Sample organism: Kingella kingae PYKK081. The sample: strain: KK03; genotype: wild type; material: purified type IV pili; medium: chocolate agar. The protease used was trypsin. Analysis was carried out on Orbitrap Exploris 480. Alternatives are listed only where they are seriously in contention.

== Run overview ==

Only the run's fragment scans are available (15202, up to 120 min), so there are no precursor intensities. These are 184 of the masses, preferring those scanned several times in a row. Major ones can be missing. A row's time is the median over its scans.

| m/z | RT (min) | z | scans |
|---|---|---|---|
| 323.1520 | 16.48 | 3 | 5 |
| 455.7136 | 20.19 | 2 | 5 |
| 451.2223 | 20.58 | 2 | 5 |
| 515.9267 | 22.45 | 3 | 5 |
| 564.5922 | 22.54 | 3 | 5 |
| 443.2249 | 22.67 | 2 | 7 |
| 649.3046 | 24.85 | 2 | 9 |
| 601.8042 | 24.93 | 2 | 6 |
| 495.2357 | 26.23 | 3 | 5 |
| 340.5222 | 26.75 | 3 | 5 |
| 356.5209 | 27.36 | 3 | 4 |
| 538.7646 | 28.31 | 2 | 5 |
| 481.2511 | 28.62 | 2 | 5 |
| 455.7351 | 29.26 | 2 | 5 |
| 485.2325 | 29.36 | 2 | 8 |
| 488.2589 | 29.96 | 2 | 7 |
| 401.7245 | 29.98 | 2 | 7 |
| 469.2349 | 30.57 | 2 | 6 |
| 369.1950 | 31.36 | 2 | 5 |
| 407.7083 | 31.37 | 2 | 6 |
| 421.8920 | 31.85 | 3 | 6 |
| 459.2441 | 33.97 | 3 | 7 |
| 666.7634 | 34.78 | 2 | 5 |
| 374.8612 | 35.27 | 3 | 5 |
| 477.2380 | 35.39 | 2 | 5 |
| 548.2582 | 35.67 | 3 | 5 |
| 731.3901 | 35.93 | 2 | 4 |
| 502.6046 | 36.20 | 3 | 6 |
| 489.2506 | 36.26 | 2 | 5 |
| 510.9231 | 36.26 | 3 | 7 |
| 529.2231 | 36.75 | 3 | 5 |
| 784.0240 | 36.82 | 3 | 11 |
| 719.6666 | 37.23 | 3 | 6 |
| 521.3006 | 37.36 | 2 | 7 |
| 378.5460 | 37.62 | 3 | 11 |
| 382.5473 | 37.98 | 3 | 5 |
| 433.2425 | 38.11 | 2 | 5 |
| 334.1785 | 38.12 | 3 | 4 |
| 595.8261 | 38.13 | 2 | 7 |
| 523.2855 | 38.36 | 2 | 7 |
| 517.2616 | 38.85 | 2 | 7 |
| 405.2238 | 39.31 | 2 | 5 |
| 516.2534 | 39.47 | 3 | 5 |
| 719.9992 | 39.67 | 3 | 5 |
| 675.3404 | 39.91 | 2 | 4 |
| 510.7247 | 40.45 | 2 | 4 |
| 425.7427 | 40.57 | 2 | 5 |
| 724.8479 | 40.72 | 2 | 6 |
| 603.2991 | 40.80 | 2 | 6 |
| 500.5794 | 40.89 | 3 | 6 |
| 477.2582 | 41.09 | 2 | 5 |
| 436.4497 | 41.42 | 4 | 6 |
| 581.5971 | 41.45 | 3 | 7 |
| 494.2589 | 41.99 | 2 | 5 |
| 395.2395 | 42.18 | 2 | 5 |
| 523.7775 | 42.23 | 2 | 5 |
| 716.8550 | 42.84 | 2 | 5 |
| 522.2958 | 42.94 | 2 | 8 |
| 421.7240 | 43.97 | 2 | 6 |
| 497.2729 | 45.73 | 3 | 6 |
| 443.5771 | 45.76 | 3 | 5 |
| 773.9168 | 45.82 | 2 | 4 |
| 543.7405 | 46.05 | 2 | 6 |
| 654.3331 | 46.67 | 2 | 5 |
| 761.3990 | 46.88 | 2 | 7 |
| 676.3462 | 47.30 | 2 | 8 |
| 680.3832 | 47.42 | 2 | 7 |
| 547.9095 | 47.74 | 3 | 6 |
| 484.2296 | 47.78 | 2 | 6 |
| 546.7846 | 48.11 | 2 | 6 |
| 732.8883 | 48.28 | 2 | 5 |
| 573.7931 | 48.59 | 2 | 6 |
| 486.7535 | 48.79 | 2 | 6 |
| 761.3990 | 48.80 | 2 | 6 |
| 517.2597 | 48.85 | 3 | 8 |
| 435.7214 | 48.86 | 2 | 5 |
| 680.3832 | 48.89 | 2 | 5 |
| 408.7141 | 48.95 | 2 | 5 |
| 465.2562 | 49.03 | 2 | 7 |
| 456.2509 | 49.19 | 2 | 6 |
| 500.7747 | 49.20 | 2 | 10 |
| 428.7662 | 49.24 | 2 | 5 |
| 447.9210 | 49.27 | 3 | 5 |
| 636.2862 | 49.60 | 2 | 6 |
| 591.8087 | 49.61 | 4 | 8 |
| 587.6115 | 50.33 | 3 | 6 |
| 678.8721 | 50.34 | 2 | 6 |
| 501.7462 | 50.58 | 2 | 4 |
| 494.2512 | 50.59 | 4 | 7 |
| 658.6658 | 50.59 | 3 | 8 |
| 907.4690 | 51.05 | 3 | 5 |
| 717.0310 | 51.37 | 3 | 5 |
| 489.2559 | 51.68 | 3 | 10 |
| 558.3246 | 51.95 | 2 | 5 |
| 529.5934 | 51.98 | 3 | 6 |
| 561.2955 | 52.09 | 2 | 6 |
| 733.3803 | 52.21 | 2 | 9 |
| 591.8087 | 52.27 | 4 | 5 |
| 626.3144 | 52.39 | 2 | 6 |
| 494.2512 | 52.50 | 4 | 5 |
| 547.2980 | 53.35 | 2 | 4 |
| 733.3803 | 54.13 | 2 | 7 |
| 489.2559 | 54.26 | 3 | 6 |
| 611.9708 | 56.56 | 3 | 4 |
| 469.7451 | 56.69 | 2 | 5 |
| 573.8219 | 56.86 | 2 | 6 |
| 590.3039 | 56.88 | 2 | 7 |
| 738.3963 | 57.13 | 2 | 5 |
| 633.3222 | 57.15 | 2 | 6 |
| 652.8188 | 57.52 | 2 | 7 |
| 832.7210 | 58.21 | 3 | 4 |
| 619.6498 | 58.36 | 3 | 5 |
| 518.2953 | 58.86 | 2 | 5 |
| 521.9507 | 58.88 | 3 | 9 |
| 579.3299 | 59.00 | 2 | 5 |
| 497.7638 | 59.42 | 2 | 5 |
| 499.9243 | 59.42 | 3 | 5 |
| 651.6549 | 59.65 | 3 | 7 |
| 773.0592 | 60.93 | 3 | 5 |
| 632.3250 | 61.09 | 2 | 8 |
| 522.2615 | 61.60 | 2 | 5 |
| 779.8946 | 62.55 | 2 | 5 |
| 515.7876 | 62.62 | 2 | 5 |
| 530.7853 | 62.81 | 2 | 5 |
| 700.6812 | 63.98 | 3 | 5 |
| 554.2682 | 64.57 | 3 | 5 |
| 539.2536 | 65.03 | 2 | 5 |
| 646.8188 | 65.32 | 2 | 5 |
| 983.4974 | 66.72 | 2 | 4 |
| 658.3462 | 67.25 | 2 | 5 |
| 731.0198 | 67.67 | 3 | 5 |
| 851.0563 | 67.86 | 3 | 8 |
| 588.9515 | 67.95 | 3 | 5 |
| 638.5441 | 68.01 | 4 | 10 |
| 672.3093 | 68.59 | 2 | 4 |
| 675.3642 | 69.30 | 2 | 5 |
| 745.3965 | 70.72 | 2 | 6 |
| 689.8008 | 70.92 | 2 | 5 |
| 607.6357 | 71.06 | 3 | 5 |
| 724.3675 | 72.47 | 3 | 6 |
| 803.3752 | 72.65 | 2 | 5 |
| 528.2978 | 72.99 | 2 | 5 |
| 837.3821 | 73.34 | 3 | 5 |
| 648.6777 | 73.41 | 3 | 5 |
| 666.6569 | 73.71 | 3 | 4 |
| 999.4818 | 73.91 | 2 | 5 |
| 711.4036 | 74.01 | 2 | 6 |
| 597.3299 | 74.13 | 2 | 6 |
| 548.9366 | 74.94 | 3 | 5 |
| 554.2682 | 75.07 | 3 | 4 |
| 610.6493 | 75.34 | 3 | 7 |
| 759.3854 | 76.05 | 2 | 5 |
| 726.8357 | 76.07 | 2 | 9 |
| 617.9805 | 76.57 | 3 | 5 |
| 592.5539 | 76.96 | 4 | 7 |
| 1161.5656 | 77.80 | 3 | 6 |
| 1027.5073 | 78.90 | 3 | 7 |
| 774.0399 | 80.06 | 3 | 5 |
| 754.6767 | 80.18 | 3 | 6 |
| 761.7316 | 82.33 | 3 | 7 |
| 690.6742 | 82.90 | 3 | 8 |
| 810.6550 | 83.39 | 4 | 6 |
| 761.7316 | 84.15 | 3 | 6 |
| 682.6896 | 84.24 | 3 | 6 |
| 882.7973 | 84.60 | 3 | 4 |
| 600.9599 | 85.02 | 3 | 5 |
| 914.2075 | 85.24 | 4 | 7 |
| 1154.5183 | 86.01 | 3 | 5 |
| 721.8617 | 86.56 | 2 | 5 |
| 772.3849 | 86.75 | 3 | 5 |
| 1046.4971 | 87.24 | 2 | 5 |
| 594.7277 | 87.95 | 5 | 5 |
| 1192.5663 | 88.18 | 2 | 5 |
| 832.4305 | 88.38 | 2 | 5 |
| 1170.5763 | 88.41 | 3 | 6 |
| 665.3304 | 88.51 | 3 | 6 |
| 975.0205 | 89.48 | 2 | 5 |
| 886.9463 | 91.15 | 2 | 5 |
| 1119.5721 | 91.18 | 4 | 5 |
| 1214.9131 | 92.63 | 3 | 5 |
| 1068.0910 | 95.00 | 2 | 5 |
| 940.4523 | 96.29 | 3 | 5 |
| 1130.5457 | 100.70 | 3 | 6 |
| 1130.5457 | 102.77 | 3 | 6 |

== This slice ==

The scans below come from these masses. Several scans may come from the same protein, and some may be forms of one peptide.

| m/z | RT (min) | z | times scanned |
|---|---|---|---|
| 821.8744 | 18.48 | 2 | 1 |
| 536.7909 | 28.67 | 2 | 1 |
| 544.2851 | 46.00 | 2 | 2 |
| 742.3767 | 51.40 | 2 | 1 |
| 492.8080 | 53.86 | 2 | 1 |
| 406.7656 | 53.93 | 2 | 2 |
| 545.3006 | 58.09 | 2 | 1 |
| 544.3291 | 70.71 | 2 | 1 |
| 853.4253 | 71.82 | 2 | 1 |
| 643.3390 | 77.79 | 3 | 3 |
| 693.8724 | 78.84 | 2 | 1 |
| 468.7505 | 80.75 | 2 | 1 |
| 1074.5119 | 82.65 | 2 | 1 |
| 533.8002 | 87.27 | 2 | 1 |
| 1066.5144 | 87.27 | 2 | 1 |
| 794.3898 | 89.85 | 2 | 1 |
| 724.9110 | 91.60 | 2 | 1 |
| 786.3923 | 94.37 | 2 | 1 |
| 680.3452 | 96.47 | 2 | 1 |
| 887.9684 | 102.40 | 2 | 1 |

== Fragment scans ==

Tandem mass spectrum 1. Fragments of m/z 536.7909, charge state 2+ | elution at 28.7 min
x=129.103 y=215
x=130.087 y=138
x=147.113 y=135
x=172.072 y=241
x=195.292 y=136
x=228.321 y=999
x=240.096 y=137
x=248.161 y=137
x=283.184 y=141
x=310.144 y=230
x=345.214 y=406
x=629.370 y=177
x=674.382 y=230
Peak assignments:
129.103	y1-H2O
130.087	y1-NH3
147.113	y1
172.072	b2
674.382	y7
Top hit: GNVQSAAQIGK (0.85)
Protein: ABC-type taurine transport system, periplasmic component (NCTC10529_01355, A0AAX2J5M7)

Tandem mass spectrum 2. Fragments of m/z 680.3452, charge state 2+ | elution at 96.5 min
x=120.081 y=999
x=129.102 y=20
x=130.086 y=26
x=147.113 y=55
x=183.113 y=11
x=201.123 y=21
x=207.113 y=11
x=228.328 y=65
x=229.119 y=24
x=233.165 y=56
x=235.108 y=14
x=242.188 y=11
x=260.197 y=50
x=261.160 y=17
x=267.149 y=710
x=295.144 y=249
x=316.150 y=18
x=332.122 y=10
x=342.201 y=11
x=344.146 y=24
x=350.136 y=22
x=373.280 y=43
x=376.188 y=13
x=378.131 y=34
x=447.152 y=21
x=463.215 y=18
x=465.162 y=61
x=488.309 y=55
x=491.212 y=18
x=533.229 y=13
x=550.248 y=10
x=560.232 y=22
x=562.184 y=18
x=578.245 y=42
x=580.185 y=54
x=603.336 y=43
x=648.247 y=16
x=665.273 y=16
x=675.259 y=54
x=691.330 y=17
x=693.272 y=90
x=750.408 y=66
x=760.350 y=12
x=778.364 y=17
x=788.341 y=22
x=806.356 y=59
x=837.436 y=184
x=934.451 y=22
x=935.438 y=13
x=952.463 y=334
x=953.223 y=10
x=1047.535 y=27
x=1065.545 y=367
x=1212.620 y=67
Peak assignments:
120.081	imm F
129.102	y1-H2O
130.086	y1-NH3
147.113	y1
201.123	int LD-CO
207.113	int SF-CO
229.119	int LD
233.165	int FL-CO
235.108	int SF
242.188	y2-H2O
260.197	y2
261.160	int FL
267.149	a2
295.144	b2
316.150	int LDS
332.122	int DSF-H2O
342.201	int DLL
344.146	int DDL
350.136	int DSF
373.280	y3
376.188	int FLD
378.131	int FDD
465.162	int DSFD
488.309	y4
491.212	int FDDL
603.336	y5
750.408	y6
837.436	y7
934.451	y8-H2O
935.438	y8-NH3
952.463	y8
1047.535	y9-H2O
1065.545	y9
1212.620	y10
Top hit: FFLDSFDDLLK (0.99)
Protein: Small GTP-binding protein domain (NCTC10529_00273, A0AAX2J0Z0)

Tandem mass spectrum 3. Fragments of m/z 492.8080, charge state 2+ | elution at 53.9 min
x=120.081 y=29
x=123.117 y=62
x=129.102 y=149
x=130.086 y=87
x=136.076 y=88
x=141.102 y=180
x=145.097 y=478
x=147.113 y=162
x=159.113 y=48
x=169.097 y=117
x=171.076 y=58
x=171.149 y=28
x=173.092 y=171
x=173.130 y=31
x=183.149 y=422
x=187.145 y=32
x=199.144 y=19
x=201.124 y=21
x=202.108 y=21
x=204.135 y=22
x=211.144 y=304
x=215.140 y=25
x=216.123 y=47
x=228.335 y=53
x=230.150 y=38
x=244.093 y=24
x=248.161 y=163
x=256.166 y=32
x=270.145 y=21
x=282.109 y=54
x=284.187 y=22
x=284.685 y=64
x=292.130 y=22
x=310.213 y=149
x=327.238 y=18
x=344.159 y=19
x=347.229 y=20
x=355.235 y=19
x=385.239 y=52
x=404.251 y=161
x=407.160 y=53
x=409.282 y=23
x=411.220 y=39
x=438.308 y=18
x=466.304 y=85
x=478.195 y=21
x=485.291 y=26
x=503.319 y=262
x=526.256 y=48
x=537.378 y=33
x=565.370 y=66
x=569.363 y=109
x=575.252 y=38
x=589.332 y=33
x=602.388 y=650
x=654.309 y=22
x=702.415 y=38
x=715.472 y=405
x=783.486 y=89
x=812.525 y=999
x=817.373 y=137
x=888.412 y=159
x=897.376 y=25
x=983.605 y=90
Peak assignments:
129.102	y1-H2O
130.086	y1-NH3
141.102	int AP-CO
145.097	a2
147.113	y1
169.097	int AP
171.149	int VV-CO
173.092	b2
173.130	int VT-CO
183.149	int PL-CO
199.144	int VV
201.124	int VT
211.144	int PL
230.150	y2-H2O
248.161	y2
256.166	int VVG
270.145	b3
310.213	int PLV
347.229	y3
355.235	int VVGV
404.251	y4
409.282	int PLVV
466.304	int PLVVG
503.319	y5
565.370	int PLVVGV
602.388	y6
715.472	y7
812.525	y8
Top hit: TAPLVVGVTK (0.99)
Protein: Small GTP-binding protein domain (NCTC10529_00273, A0AAX2J0Z0)

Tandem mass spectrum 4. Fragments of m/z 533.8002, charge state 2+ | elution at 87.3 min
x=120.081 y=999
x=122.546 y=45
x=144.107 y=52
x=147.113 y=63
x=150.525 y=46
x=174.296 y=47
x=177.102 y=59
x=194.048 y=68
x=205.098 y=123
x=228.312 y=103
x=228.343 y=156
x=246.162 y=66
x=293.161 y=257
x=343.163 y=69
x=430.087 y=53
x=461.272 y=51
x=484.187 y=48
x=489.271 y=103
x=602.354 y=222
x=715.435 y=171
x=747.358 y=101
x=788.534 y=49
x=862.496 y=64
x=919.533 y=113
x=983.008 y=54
Peak assignments:
120.081	imm F
147.113	y1
177.102	a2
205.098	b2
293.161	y5-NH3++
343.163	int LDN
489.271	y4
602.354	y5
715.435	y6
862.496	y7
919.533	y8
Top hit: FGFLLDNLK (0.99)
Protein: Aspartate--tRNA(Asp/Asn) ligase (aspS, A0AAX2J4B5)

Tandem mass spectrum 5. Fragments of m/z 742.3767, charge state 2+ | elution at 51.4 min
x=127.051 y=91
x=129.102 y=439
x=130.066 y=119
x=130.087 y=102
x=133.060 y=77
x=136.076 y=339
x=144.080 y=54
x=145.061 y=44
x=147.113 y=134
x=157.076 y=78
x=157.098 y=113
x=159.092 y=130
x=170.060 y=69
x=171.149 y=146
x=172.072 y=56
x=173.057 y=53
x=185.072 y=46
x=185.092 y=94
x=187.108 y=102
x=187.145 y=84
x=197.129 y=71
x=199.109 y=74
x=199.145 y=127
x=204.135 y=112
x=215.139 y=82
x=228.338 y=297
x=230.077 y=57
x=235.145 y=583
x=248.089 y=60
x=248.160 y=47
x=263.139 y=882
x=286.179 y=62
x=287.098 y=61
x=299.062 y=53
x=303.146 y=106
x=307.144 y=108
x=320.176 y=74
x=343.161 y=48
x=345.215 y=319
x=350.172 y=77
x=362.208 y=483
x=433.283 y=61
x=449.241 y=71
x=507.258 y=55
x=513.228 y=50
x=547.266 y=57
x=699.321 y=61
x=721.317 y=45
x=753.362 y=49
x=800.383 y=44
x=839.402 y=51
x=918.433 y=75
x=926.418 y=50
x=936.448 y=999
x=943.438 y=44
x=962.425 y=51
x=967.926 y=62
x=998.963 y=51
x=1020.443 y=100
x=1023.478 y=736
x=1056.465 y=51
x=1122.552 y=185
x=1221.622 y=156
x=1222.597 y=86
Peak assignments: no ion series assigned
Top hit: unidentified

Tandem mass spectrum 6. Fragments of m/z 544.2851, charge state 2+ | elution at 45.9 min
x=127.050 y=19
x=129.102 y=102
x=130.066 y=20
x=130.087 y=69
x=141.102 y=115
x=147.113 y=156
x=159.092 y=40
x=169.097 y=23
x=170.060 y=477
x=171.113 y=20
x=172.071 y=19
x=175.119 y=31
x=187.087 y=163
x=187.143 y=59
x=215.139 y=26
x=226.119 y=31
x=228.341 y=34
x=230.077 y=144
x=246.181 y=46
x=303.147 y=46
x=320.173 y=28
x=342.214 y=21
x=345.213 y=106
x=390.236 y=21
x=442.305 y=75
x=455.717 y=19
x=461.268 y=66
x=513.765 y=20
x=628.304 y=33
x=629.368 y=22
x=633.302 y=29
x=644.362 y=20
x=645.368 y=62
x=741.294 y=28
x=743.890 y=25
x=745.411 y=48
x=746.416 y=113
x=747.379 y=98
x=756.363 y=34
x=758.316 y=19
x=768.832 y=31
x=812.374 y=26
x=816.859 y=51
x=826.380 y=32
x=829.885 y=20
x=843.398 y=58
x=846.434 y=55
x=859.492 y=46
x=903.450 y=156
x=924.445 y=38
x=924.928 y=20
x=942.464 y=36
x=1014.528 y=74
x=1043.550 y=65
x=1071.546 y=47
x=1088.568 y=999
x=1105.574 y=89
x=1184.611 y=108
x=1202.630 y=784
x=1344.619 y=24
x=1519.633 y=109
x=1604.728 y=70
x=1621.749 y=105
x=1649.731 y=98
Peak assignments:
129.102	y1-H2O
130.087	y1-NH3
147.113	y1
230.077	b2
246.181	y2
442.305	y4
644.362	y6
745.411	y7
Top hit: DNITSDPVVK (0.90)
Protein: PilC2 (pilC2, B6SE68)

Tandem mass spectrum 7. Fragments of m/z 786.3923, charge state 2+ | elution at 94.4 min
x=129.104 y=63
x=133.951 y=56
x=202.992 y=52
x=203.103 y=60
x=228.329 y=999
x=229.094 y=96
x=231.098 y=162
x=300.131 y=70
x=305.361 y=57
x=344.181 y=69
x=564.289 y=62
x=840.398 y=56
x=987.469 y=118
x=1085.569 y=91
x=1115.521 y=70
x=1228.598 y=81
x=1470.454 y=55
Peak assignments:
203.103	a2
231.098	b2
344.181	b3
840.398	y6
987.469	y7
1115.521	y8
1228.598	y9
Top hit: TELLQFYEELMR (0.90)
Protein: ABC-type taurine transport system, periplasmic component (NCTC10529_01355, A0AAX2J5M7)

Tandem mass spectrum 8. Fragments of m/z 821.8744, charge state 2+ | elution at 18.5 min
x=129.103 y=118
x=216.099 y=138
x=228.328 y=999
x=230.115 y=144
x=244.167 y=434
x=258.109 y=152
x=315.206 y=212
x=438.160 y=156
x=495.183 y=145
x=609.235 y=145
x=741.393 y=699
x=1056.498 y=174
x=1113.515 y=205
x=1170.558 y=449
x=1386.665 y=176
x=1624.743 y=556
Peak assignments:
129.103	y1-H2O
216.099	int SQ
230.115	a2
244.167	y2
258.109	b2
315.206	y3
741.393	y7
1056.498	y11
1113.515	y12
1170.558	y13
Top hit: QEGGTGGGGSNPNSQAPK (0.90)
Protein: Transport protein TonB (NCTC10529_01290, A0AAX2J3Q1)

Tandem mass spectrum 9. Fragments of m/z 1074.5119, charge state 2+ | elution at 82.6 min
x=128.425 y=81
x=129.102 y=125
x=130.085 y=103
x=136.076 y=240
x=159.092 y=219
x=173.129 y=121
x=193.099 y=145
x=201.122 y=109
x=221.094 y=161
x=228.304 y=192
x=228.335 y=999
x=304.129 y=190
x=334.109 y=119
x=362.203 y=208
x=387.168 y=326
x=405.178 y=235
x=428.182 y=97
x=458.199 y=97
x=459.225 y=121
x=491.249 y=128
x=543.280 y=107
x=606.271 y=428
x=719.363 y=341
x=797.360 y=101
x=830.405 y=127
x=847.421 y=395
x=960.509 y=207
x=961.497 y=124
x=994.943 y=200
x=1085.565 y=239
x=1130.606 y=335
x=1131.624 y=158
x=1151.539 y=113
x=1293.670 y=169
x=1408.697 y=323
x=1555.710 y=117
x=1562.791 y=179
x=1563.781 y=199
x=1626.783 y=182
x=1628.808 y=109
Peak assignments:
129.102	y1-H2O
130.085	y1-NH3
136.076	imm Y
173.129	int TV-CO
193.099	a2
201.122	int TV
221.094	b2
304.129	b3-H2O
334.109	int AM(+15.99)D
362.203	y3
405.178	b4-H2O
491.249	y4
606.271	y5
719.363	y6
830.405	y7-NH3
847.421	y7
960.509	y8
1130.606	y10
1293.670	y11
1408.697	y12
1555.710	y13
1626.783	y14
Top hit: GYTTVAM(+15.99)DYGLIQLDENTK (0.99)
Protein: Small GTP-binding protein domain (NCTC10529_00273, A0AAX2J0Z0)

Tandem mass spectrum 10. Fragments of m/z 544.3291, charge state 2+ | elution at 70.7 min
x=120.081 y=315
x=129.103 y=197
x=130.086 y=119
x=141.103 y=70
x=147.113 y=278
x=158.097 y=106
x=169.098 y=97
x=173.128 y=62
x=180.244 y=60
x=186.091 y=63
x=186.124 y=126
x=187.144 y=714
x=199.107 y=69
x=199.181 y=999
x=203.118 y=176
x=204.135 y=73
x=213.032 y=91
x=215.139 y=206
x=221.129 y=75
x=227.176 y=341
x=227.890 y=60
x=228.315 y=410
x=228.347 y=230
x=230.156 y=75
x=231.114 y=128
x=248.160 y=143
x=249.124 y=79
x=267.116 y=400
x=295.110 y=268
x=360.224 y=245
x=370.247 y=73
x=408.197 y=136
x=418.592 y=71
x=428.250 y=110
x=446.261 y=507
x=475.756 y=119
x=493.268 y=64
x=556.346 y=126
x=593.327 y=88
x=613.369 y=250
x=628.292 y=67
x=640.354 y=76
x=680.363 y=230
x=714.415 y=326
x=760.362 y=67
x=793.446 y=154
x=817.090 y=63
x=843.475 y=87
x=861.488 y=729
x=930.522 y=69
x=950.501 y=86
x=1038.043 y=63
Peak assignments:
120.081	imm F
129.103	y1-H2O
130.086	y1-NH3
147.113	y1
186.124	y2-H2O
199.181	a2
204.135	y2
227.176	b2
360.224	y4
556.346	y6
613.369	y7
714.415	y8
843.475	y9-H2O
861.488	y9
Top hit: IIFTGPVGVGK (0.99)
Protein: Small GTP-binding protein domain (NCTC10529_00273, A0AAX2J0Z0)
Probable second peptide in the scan: M(+15.99)FLSFPTTK, charge 2, m/z 544.28; its peaks: y2 248.160, b2 295.110, b3 408.197, y4 446.261, y5 593.327, y6 680.363, y7 793.446

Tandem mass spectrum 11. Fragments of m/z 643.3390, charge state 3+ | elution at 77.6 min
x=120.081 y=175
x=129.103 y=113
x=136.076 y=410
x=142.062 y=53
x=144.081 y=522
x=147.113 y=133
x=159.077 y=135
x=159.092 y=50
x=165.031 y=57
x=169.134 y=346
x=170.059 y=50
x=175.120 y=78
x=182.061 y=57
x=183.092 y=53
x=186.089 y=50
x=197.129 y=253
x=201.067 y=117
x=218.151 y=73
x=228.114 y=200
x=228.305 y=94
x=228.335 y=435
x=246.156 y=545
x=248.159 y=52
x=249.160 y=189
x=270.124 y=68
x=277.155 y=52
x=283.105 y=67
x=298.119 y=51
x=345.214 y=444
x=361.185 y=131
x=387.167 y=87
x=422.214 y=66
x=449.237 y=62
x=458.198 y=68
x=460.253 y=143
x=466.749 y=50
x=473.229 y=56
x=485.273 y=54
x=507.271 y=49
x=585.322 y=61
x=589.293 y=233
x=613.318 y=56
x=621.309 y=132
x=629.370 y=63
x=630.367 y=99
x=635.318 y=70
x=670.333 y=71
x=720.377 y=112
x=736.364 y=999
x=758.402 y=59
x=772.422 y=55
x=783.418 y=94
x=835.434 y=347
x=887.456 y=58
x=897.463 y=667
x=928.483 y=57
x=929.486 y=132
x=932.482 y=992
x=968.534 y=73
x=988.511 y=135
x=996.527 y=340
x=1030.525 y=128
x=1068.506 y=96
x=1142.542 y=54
Peak assignments:
120.081	imm F
136.076	imm Y
169.134	int VP-CO
175.120	y1
197.129	int VP
246.156	y2
249.160	a2
277.155	b2
361.185	y3
422.214	int HGLN
449.237	b8++
460.253	y4
466.749	y8++
507.271	y9-H2O++
589.293	y5
613.318	b5
670.333	b6
736.364	y6
783.418	b7
835.434	y7
897.463	b8
932.482	y8
968.534	a9
996.527	b9
Top hit: YLAQHGLNVPVFEVDAR (0.99)
Protein: Small GTP-binding protein domain (NCTC10529_00273, A0AAX2J0Z0)

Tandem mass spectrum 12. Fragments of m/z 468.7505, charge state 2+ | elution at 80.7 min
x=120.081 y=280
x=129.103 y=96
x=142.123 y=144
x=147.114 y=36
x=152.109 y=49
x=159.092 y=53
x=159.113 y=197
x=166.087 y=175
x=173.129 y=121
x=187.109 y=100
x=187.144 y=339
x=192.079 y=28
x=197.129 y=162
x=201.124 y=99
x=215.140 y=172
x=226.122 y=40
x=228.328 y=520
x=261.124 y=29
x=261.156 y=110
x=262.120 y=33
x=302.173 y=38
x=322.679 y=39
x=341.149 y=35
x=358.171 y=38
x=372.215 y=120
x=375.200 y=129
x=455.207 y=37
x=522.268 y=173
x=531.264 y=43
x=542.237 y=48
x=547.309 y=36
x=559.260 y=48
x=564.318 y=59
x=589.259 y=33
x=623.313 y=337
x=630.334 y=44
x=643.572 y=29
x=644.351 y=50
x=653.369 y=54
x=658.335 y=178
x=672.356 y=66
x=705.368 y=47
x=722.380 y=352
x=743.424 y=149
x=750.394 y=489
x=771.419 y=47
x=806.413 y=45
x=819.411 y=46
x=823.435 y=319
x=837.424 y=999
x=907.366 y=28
Peak assignments:
120.081	imm F
159.092	imm W
159.113	a2
166.087	y1
187.109	b2
564.318	y4
658.335	b5
743.424	a6
750.394	y5
771.419	b6
819.411	y6-H2O
837.424	y6
Top hit: VSWREIF (0.99)
Protein: PilC2 (pilC2, B6SE68)

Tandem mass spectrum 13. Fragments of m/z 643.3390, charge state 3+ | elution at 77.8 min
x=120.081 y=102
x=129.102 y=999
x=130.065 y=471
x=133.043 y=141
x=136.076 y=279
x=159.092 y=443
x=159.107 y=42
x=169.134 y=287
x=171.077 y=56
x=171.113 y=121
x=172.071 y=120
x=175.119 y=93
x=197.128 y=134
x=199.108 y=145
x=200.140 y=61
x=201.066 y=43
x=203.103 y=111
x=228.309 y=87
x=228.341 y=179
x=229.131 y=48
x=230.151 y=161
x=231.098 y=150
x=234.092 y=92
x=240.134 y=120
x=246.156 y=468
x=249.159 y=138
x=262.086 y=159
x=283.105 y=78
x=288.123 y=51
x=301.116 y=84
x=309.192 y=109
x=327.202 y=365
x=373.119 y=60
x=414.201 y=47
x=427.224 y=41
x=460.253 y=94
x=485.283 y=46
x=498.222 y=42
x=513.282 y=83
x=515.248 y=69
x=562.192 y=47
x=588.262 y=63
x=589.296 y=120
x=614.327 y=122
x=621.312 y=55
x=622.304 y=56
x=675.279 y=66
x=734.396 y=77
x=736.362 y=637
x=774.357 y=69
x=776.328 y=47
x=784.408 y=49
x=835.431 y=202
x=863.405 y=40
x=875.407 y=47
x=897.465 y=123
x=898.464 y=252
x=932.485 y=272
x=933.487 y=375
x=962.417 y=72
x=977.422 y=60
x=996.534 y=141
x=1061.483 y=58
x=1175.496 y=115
The same precursor as scan 11 and at about the same time. Shared peaks include scan 11's b9, y1, y2, y4, y5, y6, y7 and y8.
Peak assignments:
120.081	imm F
136.076	imm Y
175.119	y1
229.131	y2-NH3
246.156	y2
249.159	a2
327.202	int LNV
460.253	y4
589.296	y5
736.362	y6
835.431	y7
897.465	b8
932.485	y8
996.534	b9
Top hit: YLAQHGLNVPVFEVDAR (0.99)
Protein: Small GTP-binding protein domain (NCTC10529_00273, A0AAX2J0Z0)

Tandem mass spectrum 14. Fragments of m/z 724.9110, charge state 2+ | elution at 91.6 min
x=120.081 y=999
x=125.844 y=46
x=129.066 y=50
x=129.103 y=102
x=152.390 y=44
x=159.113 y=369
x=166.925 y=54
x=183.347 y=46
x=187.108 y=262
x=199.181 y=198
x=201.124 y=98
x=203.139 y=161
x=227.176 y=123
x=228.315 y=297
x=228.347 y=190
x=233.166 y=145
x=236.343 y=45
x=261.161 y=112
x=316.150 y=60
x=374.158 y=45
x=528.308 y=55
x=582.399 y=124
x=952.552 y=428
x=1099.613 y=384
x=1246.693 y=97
Peak assignments:
120.081	imm F
199.181	a2
203.139	y2
227.176	b2
233.166	int FL-CO
261.161	int FL
582.399	b6
952.552	b10
1099.613	b11
1246.693	b12
Top hit: LLGGKLPDSAFFLA (0.90)
Protein: ABC-type taurine transport system, periplasmic component (NCTC10529_01355, A0AAX2J5M7)

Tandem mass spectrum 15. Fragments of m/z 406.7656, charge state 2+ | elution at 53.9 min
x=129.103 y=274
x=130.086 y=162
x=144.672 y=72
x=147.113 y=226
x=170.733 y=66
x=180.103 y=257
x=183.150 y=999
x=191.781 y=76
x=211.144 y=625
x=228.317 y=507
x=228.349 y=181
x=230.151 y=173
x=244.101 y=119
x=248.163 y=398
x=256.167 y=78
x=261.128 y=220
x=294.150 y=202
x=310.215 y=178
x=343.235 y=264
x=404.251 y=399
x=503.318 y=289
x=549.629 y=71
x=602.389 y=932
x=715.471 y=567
Compared with scan 3, the neutral mass is about 172.08 Da lighter. Shared peaks include scan 3's y1, y2, y4, y5, y6 and y7.
Peak assignments:
129.103	y1-H2O
130.086	y1-NH3
147.113	y1
183.150	a2
211.144	b2
230.151	y2-H2O
248.163	y2
256.167	int VVG
310.215	b3
404.251	y4
503.318	y5
602.389	y6
715.471	y7
Top hit: PLVVGVTK (0.99)
Protein: Small GTP-binding protein domain (NCTC10529_00273, A0AAX2J0Z0)

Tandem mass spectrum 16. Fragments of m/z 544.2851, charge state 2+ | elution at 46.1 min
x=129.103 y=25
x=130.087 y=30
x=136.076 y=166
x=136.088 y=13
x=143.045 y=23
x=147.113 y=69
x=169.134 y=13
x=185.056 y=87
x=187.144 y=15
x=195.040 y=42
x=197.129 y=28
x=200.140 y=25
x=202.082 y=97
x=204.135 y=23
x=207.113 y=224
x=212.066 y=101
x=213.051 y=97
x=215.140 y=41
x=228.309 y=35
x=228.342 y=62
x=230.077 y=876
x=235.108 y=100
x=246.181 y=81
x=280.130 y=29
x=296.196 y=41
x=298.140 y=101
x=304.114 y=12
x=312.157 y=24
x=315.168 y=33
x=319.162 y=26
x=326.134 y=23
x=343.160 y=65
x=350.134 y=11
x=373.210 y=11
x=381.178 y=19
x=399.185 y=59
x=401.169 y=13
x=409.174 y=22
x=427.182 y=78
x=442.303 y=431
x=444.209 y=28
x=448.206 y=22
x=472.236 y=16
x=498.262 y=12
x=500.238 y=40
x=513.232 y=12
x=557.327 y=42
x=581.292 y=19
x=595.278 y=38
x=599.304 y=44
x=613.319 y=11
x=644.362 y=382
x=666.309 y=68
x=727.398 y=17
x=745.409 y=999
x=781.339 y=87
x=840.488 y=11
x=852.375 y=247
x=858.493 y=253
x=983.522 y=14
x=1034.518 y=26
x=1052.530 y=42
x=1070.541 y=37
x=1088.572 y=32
The same precursor as scan 6 and at about the same time. The peaks in common include that scan's b2, y1, y2, y4, y6 and y7.
Peak assignments:
129.103	y1-H2O
130.087	y1-NH3
147.113	y1
169.134	int PV-CO
187.144	int IT-CO
197.129	int PV
202.082	a2
212.066	b2-H2O
213.051	b2-NH3
215.140	int IT
230.077	b2
246.181	y2
296.196	int PVV
304.114	int TSD
312.157	int DPV
315.168	a3
326.134	b3-NH3
343.160	b3
373.210	y7++
399.185	int SDPV
401.169	int TSDP
427.182	b4-NH3
442.303	y4
444.209	b4
513.232	b5-H2O
557.327	y5
644.362	y6
727.398	y7-H2O
745.409	y7
840.488	y8-H2O
858.493	y8
Top hit: DNITSDPVVK (0.99)
Protein: PilC2 (pilC2, B6SE68)
Probable second peptide in the scan: AYADAFEDGK, charge 2, m/z 543.74; its peaks: y2 204.135, b2 235.108, y3 319.162, y4 448.206, y6 666.309, y7 781.339, y8 852.375

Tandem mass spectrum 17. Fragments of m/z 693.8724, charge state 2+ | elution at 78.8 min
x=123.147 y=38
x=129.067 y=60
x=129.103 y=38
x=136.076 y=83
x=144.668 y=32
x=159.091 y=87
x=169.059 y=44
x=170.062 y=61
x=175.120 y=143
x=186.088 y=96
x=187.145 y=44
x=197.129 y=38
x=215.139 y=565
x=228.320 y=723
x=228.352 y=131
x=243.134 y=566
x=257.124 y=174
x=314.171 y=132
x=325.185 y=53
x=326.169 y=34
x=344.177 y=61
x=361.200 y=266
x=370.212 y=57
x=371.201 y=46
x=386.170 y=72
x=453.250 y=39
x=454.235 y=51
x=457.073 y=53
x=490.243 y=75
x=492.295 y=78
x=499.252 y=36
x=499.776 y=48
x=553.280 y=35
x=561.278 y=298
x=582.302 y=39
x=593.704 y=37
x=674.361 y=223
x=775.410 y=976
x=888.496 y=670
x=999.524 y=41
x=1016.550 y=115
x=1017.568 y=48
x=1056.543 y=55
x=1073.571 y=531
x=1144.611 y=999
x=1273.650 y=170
Peak assignments:
129.067	int AG
159.091	imm W
175.120	y1
186.088	int GQ
215.139	a2
243.134	b2
257.124	int AGQ
314.171	b3
344.177	y2-NH3
361.200	y2
386.170	int EAGQ
490.243	y3
499.252	b5
499.776	y8-H2O++
561.278	y4
674.361	y5
775.410	y6
888.496	y7
999.524	y8-NH3
1016.550	y8
1056.543	y9-NH3
1073.571	y9
1144.611	y10
1273.650	y11
Top hit: IEAGQLTIAEWR (0.99)
Protein: Ubiquinol-cytochrome c reductase iron-sulfur subunit (petA, A0AAX2J787)

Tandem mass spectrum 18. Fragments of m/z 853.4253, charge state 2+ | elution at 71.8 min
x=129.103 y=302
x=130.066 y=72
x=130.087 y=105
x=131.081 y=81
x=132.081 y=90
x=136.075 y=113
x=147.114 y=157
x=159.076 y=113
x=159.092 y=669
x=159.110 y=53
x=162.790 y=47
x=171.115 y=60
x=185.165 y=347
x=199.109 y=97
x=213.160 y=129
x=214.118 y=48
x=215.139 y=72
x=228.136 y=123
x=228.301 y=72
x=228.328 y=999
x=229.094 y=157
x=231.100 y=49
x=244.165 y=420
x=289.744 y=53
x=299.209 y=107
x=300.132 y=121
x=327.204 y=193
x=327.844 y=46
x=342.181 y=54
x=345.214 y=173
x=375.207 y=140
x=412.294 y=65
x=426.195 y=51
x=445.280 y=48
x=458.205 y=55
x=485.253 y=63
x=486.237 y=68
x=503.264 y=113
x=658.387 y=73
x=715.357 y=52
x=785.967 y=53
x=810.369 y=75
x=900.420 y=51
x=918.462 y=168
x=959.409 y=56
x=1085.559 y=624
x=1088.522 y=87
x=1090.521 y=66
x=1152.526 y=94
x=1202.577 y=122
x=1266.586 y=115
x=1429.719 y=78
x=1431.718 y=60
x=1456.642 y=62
Peak assignments:
129.103	y1-H2O
130.087	y1-NH3
147.114	y1
185.165	a2
213.160	b2
214.118	int VGG
228.136	int GGI
244.165	y2
299.209	a4
327.204	b4
342.181	int GGIN
375.207	y3
485.253	y4-H2O
486.237	y4-NH3
503.264	y4
918.462	y8
1088.522	y10-CH4SO
1090.521	b11
1152.526	y10
1202.577	y11-CH4SO
1266.586	y11
Top hit: IVGGINSM(+15.99)GNMIQMPK (0.98)
Protein: PilC2 (pilC2, B6SE68)

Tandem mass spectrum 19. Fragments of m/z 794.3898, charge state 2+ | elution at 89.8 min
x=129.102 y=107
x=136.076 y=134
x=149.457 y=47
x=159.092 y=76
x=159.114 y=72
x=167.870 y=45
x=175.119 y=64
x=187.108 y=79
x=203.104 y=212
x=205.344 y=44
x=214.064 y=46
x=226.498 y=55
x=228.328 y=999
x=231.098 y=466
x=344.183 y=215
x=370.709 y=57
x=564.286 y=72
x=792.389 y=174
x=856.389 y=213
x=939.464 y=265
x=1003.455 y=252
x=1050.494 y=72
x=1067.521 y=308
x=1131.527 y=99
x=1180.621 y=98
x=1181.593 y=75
Against scan 7, the neutral mass is about 16.00 Da heavier. The peaks in common include scan 7's b2 and b3. Shifted by that mass: scan 7's y6 to 856.389, y7 to 1003.455, y8 to 1131.527.
Peak assignments:
136.076	imm Y
175.119	y1
203.104	a2
231.098	b2
344.183	b3
564.286	y4
792.389	y6-CH4SO
856.389	y6
939.464	y7-CH4SO
1003.455	y7
1067.521	y8-CH4SO
1131.527	y8
Top hit: TELLQFYEELM(+15.99)R (0.99)
Protein: ABC-type taurine transport system, periplasmic component (NCTC10529_01355, A0AAX2J5M7)

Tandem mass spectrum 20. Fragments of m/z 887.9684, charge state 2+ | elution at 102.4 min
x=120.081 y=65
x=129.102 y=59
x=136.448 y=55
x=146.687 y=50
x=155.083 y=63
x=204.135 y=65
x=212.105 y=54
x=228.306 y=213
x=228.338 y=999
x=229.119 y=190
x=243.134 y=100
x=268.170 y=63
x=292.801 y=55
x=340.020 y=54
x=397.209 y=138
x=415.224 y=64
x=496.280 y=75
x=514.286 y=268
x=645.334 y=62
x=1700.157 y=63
Peak assignments:
120.081	imm F
229.119	y2-H2O
243.134	b2
397.209	int PGLE
496.280	b5-H2O
514.286	b5
645.334	b6
Top hit: ELVTAMLFQIDPGLEV (0.60)
Protein: Small GTP-binding protein domain (NCTC10529_00273, A0AAX2J0Z0), if the peptide is right

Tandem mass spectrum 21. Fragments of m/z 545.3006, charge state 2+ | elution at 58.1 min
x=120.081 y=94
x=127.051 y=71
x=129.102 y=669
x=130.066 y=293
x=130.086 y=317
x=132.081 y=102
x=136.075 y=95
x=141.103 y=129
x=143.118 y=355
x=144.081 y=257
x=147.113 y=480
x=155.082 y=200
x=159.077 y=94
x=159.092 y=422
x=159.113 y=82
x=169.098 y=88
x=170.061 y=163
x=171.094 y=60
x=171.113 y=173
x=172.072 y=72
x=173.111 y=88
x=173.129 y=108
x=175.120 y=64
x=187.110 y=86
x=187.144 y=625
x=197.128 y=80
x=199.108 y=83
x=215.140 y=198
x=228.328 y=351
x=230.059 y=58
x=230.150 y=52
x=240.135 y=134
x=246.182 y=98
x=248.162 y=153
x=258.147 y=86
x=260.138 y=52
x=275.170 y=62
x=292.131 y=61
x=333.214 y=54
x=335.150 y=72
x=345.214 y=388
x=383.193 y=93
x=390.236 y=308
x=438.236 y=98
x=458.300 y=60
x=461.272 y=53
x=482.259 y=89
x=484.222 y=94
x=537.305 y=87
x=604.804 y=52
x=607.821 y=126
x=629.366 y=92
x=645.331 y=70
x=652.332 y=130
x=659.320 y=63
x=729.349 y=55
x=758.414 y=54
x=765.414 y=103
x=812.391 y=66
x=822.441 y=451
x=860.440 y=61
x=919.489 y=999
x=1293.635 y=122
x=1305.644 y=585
Peak assignments:
129.102	y1-H2O
130.086	y1-NH3
136.075	imm Y
143.118	a2
147.113	y1
171.113	b2
258.147	y2-NH3
275.170	y2
383.193	int PGID
438.236	y3
482.259	int PGIDV
537.305	y4
652.332	y5
765.414	y6
822.441	y7
919.489	y8
Top hit: AVPGIDVYQK (0.99)
Protein: Small GTP-binding protein domain (NCTC10529_00273, A0AAX2J0Z0)

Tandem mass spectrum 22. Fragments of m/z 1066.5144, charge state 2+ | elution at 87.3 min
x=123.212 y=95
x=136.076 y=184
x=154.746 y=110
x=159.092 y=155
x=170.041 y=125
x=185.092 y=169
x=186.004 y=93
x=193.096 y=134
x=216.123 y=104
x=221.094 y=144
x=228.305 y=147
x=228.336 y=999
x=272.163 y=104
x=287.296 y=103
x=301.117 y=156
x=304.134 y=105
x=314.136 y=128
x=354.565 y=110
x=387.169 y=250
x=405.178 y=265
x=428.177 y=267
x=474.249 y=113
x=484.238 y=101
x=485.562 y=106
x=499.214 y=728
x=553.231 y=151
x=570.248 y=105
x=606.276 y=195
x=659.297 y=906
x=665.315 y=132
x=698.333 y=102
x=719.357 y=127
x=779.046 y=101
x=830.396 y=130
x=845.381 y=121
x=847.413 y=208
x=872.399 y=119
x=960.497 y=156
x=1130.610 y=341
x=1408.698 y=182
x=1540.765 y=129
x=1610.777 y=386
Relative to scan 9, the neutral mass is about 15.99 Da lighter. Shared peaks include scan 9's b2, y5, y6, y7, y8, y10 and y12. Shifted by that mass: that scan's y14 to 1610.777.
Peak assignments:
136.076	imm Y
193.096	a2
221.094	b2
272.163	int TVA
304.134	b3-H2O
405.178	b4-H2O
606.276	y5
719.357	y6
830.396	y7-NH3
847.413	y7
960.497	y8
1130.610	y10
1408.698	y12
1610.777	y14
Top hit: GYTTVAMDYGLIQLDENTK (0.90)
Protein: Small GTP-binding protein domain (NCTC10529_00273, A0AAX2J0Z0)

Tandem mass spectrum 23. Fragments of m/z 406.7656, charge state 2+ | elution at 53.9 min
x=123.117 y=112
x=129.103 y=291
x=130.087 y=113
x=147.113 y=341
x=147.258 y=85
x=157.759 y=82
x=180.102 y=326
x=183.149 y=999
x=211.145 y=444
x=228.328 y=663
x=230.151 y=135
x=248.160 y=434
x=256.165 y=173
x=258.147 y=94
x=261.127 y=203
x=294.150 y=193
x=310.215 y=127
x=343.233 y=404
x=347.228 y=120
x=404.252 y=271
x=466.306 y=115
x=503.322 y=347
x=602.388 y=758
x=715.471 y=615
Same precursor as scan 15 and at about the same time. Shared peaks include that scan's b2, b3, y1, y2, y4, y5, y6 and y7.
Peak assignments:
129.103	y1-H2O
130.087	y1-NH3
147.113	y1
183.149	a2
211.145	b2
230.151	y2-H2O
248.160	y2
256.165	int VVG
258.147	int GVT
310.215	b3
347.228	y3
404.252	y4
466.306	b5
503.322	y5
602.388	y6
715.471	y7
Top hit: PLVVGVTK (0.99)
Protein: Small GTP-binding protein domain (NCTC10529_00273, A0AAX2J0Z0)

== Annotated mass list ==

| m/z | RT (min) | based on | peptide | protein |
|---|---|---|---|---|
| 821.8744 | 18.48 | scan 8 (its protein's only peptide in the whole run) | QEGGTGGGGSNPNSQAPK | Transport protein TonB (A0AAX2J3Q1) (rests on one peptide) |
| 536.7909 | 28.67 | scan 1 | GNVQSAAQIGK | ABC-type taurine transport system, periplasmic component (A0AAX2J5M7) |
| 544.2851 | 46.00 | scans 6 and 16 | DNITSDPVVK | pilC2 |
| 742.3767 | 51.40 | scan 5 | unlabelled | - |
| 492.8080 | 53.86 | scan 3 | TAPLVVGVTK | Small GTP-binding protein domain (A0AAX2J0Z0) |
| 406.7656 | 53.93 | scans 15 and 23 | PLVVGVTK | Small GTP-binding protein domain (A0AAX2J0Z0) |
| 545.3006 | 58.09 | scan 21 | AVPGIDVYQK | Small GTP-binding protein domain (A0AAX2J0Z0) |
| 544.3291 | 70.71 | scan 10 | IIFTGPVGVGK | Small GTP-binding protein domain (A0AAX2J0Z0) |
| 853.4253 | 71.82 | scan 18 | IVGGINSM(+15.99)GNMIQMPK | pilC2 |
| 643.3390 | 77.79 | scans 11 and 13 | YLAQHGLNVPVFEVDAR | Small GTP-binding protein domain (A0AAX2J0Z0) |
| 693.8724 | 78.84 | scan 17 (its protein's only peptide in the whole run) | IEAGQLTIAEWR | petA (rests on one peptide) |
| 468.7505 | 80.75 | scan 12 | VSWREIF | pilC2 |
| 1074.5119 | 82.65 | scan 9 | GYTTVAM(+15.99)DYGLIQLDENTK | Small GTP-binding protein domain (A0AAX2J0Z0) |
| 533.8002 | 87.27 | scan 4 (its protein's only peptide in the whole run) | FGFLLDNLK | aspS (rests on one peptide) |
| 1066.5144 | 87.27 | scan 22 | GYTTVAMDYGLIQLDENTK | Small GTP-binding protein domain (A0AAX2J0Z0) |
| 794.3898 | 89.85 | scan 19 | TELLQFYEELM(+15.99)R | ABC-type taurine transport system, periplasmic component (A0AAX2J5M7) |
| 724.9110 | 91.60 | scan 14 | LLGGKLPDSAFFLA | ABC-type taurine transport system, periplasmic component (A0AAX2J5M7) |
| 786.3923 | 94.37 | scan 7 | TELLQFYEELMR | ABC-type taurine transport system, periplasmic component (A0AAX2J5M7) |
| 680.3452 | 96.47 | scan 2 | FFLDSFDDLLK | Small GTP-binding protein domain (A0AAX2J0Z0) |
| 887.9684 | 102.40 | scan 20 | ELVTAMLFQIDPGLEV (uncertain) | Small GTP-binding protein domain (A0AAX2J0Z0), if the peptide is right |

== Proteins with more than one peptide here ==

- Scans 1, 7, 14 and 19: 3 peptides of ABC-type taurine transport system, periplasmic component (NCTC10529_01355, A0AAX2J5M7). These scans cover residues 256-266, 295-306 and 311-324 of its 324 residues.
- Scans 2, 3, 9, 10, 11, 13, 15, 21, 22 and 23: 7 peptides of Small GTP-binding protein domain (NCTC10529_00273, A0AAX2J0Z0). These scans cover residues 7-17, 45-63, 106-126 and 131-157 of its 179 residues. Scan 20 may belong here too.
- Scans 6, 12, 16 and 18: 3 peptides of PilC2 (pilC2, B6SE68). These scans cover residues 1469-1494 and 1496-1502 of its 1502 residues.